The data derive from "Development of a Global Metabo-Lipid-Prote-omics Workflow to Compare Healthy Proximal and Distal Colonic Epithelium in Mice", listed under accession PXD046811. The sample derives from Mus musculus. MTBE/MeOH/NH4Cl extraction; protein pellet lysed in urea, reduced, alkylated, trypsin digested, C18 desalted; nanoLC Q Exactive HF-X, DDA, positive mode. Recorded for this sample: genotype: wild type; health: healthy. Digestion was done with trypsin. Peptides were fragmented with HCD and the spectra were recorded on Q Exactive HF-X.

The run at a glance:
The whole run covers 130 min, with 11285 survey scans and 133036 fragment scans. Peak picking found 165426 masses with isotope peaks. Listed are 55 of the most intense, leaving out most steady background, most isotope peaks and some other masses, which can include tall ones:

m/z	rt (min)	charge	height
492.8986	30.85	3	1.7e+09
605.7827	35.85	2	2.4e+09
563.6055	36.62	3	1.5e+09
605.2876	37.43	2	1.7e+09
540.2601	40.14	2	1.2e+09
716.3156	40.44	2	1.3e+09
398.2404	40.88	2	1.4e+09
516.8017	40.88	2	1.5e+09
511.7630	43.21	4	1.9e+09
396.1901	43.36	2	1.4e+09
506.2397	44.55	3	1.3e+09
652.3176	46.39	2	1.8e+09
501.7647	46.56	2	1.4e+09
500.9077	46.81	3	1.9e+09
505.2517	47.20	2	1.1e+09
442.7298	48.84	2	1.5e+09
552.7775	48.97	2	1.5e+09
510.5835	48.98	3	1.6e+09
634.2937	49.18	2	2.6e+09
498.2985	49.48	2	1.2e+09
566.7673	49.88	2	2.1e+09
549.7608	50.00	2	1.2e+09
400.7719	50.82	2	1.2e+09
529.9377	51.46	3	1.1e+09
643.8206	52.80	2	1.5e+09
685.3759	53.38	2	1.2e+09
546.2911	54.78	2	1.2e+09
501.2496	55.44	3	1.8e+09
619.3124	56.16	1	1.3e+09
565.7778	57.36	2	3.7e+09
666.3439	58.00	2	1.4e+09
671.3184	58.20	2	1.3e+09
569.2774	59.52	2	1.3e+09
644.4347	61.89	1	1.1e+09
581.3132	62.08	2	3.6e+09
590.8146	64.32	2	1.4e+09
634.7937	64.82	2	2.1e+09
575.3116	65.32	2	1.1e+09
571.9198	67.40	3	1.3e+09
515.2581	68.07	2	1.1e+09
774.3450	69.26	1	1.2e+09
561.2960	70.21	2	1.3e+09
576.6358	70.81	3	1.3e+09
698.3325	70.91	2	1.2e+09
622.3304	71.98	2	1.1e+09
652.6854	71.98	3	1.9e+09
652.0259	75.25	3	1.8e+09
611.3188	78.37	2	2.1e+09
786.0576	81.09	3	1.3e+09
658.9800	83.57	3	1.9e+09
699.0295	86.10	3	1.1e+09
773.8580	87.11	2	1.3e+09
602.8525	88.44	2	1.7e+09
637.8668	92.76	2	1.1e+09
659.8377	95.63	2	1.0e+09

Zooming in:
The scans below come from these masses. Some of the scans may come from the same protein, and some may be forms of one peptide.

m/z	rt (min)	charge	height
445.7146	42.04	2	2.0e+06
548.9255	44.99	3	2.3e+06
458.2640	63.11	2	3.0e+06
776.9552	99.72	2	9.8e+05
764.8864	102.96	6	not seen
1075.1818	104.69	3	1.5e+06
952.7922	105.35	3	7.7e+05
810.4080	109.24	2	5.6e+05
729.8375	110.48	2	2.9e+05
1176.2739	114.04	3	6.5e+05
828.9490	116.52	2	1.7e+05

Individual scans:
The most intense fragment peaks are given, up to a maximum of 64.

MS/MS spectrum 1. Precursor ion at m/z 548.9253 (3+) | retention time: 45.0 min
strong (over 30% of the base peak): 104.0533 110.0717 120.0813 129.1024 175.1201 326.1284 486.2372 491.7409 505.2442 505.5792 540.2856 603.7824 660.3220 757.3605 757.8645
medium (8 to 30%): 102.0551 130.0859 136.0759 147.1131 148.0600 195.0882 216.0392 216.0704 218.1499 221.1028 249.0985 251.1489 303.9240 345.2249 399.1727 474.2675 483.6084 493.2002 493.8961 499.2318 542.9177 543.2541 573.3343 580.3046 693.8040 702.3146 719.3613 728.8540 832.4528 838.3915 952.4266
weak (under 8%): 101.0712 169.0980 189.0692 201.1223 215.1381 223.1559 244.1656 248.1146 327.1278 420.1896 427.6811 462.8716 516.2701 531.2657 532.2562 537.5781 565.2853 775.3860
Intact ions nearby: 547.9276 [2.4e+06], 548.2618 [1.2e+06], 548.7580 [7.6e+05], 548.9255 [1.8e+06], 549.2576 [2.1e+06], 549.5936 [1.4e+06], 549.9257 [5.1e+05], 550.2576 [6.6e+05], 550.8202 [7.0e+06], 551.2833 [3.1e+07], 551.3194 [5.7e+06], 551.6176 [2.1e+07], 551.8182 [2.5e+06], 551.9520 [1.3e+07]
Shortlist:
- MGHLC(+57.02)RDDSVEGLR - confident, 99%
Protein: Vacuolar protein-sorting-associated protein 36 (Vps36, Q91XD6)
Peak annotations:
- 102.0551: imm(E)
- 104.0533: imm(M)
- 110.0717: imm(H)
- 175.1201: y1
- 189.0692: b2
- 326.1284: b3
- 345.2249: y3
- 474.2675: y4
- 486.2372: y12 3+
- 493.2002: b8 2+
- 505.2442: y13 3+
- 505.5792: y13 3+ M+1
- 542.9177: precursor-H2O 3+
- 543.2541: precursor-NH3 3+
- 573.3343: y5
- 603.7824: y10 2+
- 660.3220: y11 2+
- 728.8540: y12 2+
- 757.3605: y13 2+
- 757.8645: y13 2+ M+1
- 775.3860: y7

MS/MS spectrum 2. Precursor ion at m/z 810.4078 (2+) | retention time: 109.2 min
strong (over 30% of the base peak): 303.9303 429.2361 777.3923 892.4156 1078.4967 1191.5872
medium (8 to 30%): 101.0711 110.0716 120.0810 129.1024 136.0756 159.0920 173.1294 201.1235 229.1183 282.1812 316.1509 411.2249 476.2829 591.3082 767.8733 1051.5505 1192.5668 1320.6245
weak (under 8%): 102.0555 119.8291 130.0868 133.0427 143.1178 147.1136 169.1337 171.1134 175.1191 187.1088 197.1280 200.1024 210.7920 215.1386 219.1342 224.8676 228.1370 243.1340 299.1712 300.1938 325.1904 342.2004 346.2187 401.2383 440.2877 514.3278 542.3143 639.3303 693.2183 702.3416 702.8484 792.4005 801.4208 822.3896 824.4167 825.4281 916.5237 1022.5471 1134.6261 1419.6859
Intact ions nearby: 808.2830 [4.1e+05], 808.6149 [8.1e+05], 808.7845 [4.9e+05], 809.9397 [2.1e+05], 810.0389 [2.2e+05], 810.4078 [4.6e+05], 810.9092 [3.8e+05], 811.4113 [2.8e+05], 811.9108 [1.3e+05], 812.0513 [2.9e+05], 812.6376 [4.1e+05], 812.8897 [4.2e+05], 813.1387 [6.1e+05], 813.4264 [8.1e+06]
Shortlist:
- LSVEIWDWDLTSR - confident, 99%
Protein: Protein kinase C beta type (Prkcb, P68404)
Peak annotations:
- 102.0555: imm(E)
- 159.0920: imm(W)
- 173.1294: a2
- 175.1191: y1
- 187.1088: int(SV)
- 197.1280: int(LT-H2O)
- 201.1235: b2
- 215.1386: int(LT)
- 229.1183: int(VE)
- 243.1340: int(EI)
- 282.1812: b3-H2O
- 300.1938: b3
- 316.1509: int(SVE)
- 342.2004: int(VEI)
- 401.2383: a4
- 411.2249: b4-H2O
- 429.2361: b4
- 476.2829: y4
- 514.3278: a5
- 542.3143: b5
- 591.3082: y5
- 777.3923: y6
- 825.4281: b7-H2O
- 892.4156: y7
- 1078.4967: y8
- 1191.5872: y9
- 1320.6245: y10
- 1419.6859: y11

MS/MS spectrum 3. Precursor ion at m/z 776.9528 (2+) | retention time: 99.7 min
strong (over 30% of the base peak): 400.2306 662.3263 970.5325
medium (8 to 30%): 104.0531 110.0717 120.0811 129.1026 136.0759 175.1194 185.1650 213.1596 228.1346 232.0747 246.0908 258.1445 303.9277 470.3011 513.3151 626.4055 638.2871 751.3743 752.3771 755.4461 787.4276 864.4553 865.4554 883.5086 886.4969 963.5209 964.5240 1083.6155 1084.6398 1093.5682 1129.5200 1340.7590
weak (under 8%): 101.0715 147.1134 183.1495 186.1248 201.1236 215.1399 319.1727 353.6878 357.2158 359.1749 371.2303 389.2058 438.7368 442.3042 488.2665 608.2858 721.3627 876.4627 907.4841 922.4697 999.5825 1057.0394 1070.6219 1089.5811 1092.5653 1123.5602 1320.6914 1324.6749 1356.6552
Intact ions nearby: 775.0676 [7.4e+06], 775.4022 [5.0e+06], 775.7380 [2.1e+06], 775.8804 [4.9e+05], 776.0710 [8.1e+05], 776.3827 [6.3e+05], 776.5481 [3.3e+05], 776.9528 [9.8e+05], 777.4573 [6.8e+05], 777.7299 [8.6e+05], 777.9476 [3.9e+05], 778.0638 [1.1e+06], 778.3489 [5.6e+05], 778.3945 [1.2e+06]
Shortlist:
- VLSGLLSQELLPGAR - fairly confident, 90%
Protein: NACHT, LRR and PYD domains-containing protein 6 (Nlrp6, Q91WS2)
Peak annotations:
- 101.0715: imm(Q)
- 175.1194: y1
- 185.1650: a2
- 213.1596: b2
- 258.1445: int(LSG)
- 357.2158: b4
- 371.2303: int(LSGL)
- 400.2306: y4
- 442.3042: a5
- 470.3011: b5
- 513.3151: y5
- 626.4055: y6
- 755.4461: y7
- 883.5086: y8
- 970.5325: y9
- 1083.6155: y10
- 1340.7590: y13
Probably mixed in: AC(+57.02)NLEVILGFDGSR/2 at m/z 775.89, with b2 232.0747, y3 319.1727, y6 638.2871, y7 751.3743, y8 864.4553, y10 1092.5653

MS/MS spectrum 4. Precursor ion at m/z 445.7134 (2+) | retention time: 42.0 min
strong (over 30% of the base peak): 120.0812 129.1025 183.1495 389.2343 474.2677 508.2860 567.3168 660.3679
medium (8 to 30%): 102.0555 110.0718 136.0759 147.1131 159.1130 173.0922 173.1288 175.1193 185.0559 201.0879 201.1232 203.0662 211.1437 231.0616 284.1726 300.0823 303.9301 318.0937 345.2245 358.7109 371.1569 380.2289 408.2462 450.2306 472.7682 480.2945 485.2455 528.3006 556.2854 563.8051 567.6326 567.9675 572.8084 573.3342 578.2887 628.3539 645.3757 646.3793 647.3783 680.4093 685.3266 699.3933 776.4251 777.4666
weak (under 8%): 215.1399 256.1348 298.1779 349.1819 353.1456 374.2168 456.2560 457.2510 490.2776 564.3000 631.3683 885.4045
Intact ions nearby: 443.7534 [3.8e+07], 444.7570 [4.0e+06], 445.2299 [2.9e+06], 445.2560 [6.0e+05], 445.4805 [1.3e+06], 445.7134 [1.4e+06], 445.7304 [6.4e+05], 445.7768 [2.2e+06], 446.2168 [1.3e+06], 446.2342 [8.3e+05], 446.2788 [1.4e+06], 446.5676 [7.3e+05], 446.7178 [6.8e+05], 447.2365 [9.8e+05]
Relative to scan 1, this peptide measures about 754.34 Da lighter. The peaks in common include scan 1's y1, y3, y4 and y5.
Shortlist:
- DDSVEGLR - confident, 99%
Protein: Vacuolar protein-sorting-associated protein 36 (Vps36, Q91XD6)
Peak annotations:
- 102.0555: imm(E)
- 175.1193: y1
- 203.0662: a2
- 231.0616: b2
- 300.0823: b3-H2O
- 318.0937: b3
- 345.2245: y3
- 456.2560: y4-H2O
- 474.2677: y4
- 573.3342: y5
- 660.3679: y6

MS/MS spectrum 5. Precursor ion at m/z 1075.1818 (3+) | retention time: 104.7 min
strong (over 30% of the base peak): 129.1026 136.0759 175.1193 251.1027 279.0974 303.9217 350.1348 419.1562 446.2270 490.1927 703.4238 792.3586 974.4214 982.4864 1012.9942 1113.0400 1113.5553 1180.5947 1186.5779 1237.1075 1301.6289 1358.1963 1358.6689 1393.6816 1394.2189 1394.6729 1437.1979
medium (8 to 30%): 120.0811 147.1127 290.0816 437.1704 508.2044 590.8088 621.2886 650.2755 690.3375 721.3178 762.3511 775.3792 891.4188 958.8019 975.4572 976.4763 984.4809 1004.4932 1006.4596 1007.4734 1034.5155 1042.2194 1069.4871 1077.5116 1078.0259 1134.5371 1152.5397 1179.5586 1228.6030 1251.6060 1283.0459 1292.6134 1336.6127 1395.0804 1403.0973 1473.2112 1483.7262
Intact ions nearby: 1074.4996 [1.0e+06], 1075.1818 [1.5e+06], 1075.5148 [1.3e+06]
Shortlist:
- DYASALETFAEGQKLDSTDTNFDTWIKR isolated at M+1 - confident, 99%
Protein: Protein SGT1 homolog (Sugt1, Q9CX34)
Peak annotations:
- 120.0811: imm(F)
- 136.0759: imm(Y)
- 175.1193: y1
- 251.1027: a2
- 279.0974: b2
- 350.1348: b3
- 419.1562: b4-H2O
- 437.1704: b4
- 490.1927: b5-H2O
- 508.2044: b5
- 590.8088: y9 2+
- 621.2886: b6
- 690.3375: y11-NH3 2+
- 703.4238: y5
- 984.4809: y16 2+
- 1004.4932: y17-NH3 2+
- 1012.9942: y17 2+
- 1069.4871: b10
- 1077.5116: y18 2+
- 1113.0400: y19 2+
- 1180.5947: y9
- 1186.5779: y20 2+
- 1228.6030: y21-NH3 2+
- 1237.1075: y21 2+
- 1292.6134: y22-H2O 2+
- 1301.6289: y22 2+
- 1393.6816: y24 2+
- 1437.1979: y25 2+
- 1483.7262: y12

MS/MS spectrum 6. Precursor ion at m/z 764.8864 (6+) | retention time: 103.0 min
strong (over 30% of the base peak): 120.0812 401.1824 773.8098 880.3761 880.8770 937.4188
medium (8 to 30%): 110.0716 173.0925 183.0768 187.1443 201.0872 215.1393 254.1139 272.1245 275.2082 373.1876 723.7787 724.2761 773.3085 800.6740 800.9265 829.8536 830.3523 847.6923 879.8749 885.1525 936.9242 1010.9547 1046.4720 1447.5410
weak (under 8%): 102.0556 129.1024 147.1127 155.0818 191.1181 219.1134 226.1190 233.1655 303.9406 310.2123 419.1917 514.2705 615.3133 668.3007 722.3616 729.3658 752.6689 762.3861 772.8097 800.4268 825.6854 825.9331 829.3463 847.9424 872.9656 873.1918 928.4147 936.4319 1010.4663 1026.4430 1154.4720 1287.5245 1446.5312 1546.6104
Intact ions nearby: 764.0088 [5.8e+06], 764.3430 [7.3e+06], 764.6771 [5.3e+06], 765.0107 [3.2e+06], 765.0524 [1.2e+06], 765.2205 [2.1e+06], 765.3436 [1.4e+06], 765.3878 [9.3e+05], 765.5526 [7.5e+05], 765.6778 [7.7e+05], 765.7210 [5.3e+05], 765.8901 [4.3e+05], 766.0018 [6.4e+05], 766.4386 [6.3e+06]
Shortlist:
- DVAHWLGC(+57.02)SATSTFNFHPNVRPVPLELHIQGFNISHTQTR - tentative, 60%
Protein: U5 small nuclear ribonucleoprotein 200 kDa helicase (Snrnp200, Q6P4T2), if the peptide is right
Peak annotations:
- 102.0556: imm(E)
- 110.0716: imm(H)
- 120.0812: imm(F)
- 722.3616: b6
- 729.3658: y6
- 885.1525: y23 3+
- 1026.4430: b9

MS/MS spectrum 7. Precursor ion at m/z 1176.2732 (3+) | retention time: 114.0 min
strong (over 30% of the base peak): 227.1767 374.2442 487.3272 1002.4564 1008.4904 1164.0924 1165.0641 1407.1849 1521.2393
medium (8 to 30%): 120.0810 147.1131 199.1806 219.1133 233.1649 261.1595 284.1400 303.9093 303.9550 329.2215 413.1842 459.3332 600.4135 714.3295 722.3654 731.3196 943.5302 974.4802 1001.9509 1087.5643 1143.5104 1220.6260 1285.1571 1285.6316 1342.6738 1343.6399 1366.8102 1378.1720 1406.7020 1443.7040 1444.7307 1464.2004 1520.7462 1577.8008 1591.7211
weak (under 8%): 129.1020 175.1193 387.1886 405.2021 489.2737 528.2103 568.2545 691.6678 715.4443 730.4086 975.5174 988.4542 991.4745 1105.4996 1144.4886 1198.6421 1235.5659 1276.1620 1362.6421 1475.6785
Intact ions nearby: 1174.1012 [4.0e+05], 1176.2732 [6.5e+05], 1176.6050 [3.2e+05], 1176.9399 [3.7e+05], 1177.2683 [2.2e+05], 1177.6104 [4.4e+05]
Shortlist:
- LLFILDGADELPTLPSSEATPC(+57.02)KDPLEATSGLR - fairly confident, 90%
Protein: NACHT, LRR and PYD domains-containing protein 6 (Nlrp6, Q91WS2)
Peak annotations:
- 120.0810: imm(F)
- 175.1193: y1
- 199.1806: a2
- 227.1767: b2
- 233.1649: int(LF-CO)
- 261.1595: int(LF)
- 374.2442: b3
- 459.3332: a4
- 487.3272: b4
- 489.2737: int(FILD)
- 600.4135: b5
- 715.4443: b6
- 722.3654: y13 2+
- 943.5302: y9
- 1008.4904: y19 2+
- 1087.5643: b10
- 1164.0924: y22 2+
- 1220.6260: y23 2+
- 1276.1620: y24-H2O 2+
- 1285.1571: y24 2+
- 1342.6738: y25 2+
- 1378.1720: y26 2+
- 1406.7020: y27 2+
- 1443.7040: y13
- 1464.2004: y28 2+
- 1520.7462: y29 2+
- 1521.2393: y29 2+ M+1

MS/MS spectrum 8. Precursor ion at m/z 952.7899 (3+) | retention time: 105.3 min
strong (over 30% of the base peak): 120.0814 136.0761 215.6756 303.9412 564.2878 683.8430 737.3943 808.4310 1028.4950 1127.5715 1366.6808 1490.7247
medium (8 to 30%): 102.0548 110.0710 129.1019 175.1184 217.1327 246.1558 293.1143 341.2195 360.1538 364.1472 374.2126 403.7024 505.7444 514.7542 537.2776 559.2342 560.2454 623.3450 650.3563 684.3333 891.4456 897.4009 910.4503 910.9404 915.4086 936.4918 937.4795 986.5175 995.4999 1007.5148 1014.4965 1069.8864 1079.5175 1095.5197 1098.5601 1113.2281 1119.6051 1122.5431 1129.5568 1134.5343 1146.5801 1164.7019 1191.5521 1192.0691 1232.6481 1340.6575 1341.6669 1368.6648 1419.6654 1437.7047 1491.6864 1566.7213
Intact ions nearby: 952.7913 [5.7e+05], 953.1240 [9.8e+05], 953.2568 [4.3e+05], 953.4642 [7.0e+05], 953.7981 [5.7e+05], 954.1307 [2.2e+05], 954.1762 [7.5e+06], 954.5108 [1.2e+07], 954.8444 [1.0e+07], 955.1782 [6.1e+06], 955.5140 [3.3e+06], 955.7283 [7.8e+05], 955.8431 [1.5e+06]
Shortlist:
- HVNLGFC(+57.02)SLVYEAPFDAQASLYQAR - fairly confident, 90%
Protein: Mitochondrial import inner membrane translocase subunit Tim29 (Timm29, Q8BGX2)
Peak annotations:
- 102.0548: imm(E)
- 110.0710: imm(H)
- 120.0814: imm(F)
- 136.0761: imm(Y)
- 175.1184: y1
- 246.1558: y2
- 293.1143: int(YE)
- 360.1538: int(PFD)
- 364.1472: int(YEA)
- 374.2126: y3
- 505.7444: b9-H2O 2+
- 514.7542: b9 2+
- 537.2776: y4
- 564.2878: b10 2+
- 650.3563: y5
- 683.8430: y12 2+
- 737.3943: y6
- 808.4310: y7
- 897.4009: b8-H2O
- 915.4086: b8
- 936.4918: y8
- 1007.5148: y9
- 1028.4950: b9
- 1095.5197: b20-NH3 2+
- 1122.5431: y10
- 1127.5715: b10
- 1366.6808: y12
- 1419.6654: b12
- 1437.7047: y13
- 1490.7247: b13

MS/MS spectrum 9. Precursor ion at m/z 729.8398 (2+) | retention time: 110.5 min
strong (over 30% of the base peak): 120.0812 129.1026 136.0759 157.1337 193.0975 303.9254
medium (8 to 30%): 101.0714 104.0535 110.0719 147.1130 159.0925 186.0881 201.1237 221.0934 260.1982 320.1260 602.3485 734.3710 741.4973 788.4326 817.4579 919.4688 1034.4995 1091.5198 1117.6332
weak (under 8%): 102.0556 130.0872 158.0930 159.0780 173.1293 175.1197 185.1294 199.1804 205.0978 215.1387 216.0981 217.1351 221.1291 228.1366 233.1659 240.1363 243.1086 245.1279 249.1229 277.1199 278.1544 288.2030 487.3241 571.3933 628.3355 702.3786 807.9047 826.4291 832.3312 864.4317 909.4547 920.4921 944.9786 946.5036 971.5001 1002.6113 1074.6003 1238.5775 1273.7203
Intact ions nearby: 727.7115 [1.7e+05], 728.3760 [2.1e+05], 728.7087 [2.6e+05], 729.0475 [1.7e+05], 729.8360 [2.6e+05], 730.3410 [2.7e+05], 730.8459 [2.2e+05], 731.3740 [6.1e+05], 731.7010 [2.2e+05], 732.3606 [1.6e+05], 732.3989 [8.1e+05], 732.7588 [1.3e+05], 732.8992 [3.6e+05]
Shortlist:
- GYFGDMWDNILK - confident, 99%
Protein: Fatty-acid amide hydrolase 1 (Faah, O08914)
Peak annotations:
- 104.0535: imm(M)
- 120.0812: imm(F)
- 129.1026: y1-H2O
- 130.0872: y1-NH3
- 136.0759: imm(Y)
- 147.1130: y1
- 159.0925: imm(W)
- 193.0975: a2
- 205.0978: int(FG)
- 221.0934: b2
- 228.1366: int(NI)
- 260.1982: y2
- 320.1260: int(FGD)
- 487.3241: y4
- 602.3485: y5
- 788.4326: y6
- 919.4688: y7
- 1034.4995: y8
- 1091.5198: y9
- 1238.5775: y10

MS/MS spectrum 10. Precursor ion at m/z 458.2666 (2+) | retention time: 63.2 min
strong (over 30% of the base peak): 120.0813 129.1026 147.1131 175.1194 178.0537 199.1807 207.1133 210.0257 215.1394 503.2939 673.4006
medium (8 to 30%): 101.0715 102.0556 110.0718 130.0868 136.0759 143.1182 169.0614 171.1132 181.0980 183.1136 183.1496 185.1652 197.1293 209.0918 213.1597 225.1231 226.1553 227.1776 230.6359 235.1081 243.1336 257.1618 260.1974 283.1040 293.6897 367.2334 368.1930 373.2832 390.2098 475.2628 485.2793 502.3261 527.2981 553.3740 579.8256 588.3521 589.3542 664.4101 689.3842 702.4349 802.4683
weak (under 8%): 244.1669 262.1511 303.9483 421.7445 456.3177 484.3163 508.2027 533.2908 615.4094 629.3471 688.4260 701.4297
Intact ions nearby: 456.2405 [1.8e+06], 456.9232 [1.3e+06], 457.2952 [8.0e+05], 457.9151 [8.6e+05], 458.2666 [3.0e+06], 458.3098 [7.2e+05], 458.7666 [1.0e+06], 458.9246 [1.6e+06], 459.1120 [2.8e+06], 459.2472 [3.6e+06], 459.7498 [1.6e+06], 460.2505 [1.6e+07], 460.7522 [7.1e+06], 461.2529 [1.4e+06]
Shortlist:
- ELGLLQSR - confident, 99%
Protein: NACHT, LRR and PYD domains-containing protein 6 (Nlrp6, Q91WS2)
Peak annotations:
- 101.0715: imm(Q)
- 102.0556: a1
- 175.1194: y1
- 215.1394: a2
- 225.1231: b2-H2O
- 243.1336: b2
- 262.1511: y2
- 390.2098: y3
- 485.2793: y4-H2O
- 503.2939: y4
- 673.4006: y6

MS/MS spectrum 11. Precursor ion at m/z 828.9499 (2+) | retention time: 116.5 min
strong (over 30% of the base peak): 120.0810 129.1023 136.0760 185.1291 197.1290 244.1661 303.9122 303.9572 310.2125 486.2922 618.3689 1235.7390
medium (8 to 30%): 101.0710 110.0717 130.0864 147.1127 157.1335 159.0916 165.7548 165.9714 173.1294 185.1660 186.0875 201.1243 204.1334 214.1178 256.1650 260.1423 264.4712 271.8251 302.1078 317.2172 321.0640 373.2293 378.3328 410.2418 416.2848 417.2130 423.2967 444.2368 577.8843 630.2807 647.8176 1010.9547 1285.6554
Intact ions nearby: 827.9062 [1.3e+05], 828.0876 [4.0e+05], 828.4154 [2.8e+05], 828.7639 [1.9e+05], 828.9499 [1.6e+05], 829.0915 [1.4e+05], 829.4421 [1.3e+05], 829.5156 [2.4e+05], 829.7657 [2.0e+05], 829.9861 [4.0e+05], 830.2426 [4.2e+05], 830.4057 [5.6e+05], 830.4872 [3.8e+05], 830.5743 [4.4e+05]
Shortlist:
- MKLTDFNFLMVLGK - fairly confident, 90%
Protein: Protein kinase C beta type (Prkcb, P68404)
Peak annotations:
- 120.0810: imm(F)
- 129.1023: y1-H2O
- 130.0864: y1-NH3
- 147.1127: y1
- 204.1334: y2
- 260.1423: b2
- 317.2172: y3
- 373.2293: b3
- 416.2848: y4

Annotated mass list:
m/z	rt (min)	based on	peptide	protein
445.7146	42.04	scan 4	DDSVEGLR	Vps36
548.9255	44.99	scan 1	MGHLC(+57.02)RDDSVEGLR	Vps36
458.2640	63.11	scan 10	ELGLLQSR	Nlrp6
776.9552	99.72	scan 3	VLSGLLSQELLPGAR	Nlrp6
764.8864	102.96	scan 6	DVAHWLGC(+57.02)SATSTFNFHPNVRPVPLELHIQGFNISHTQTR (uncertain)	Snrnp200, if the peptide is right
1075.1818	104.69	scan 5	DYASALETFAEGQKLDSTDTNFDTWIKR isolated at M+1	Sugt1
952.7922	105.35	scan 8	HVNLGFC(+57.02)SLVYEAPFDAQASLYQAR	Timm29
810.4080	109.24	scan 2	LSVEIWDWDLTSR	Prkcb
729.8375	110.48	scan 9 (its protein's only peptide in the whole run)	GYFGDMWDNILK	Faah (rests on one peptide)
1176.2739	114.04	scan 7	LLFILDGADELPTLPSSEATPC(+57.02)KDPLEATSGLR	Nlrp6
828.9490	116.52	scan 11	MKLTDFNFLMVLGK	Prkcb

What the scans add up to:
- Scans 1 and 4: 2 peptides of Vacuolar protein-sorting-associated protein 36 (Vps36, Q91XD6). These scans cover residues 363-376 of its 386 residues.
- Scans 2 and 11: 2 peptides of Protein kinase C beta type (Prkcb, P68404). These scans cover residues 240-252 and 337-350 of its 671 residues.
- Scans 3, 7 and 10: 3 peptides of NACHT, LRR and PYD domains-containing protein 6 (Nlrp6, Q91WS2). These scans cover residues 272-319 and 752-759 of its 869 residues.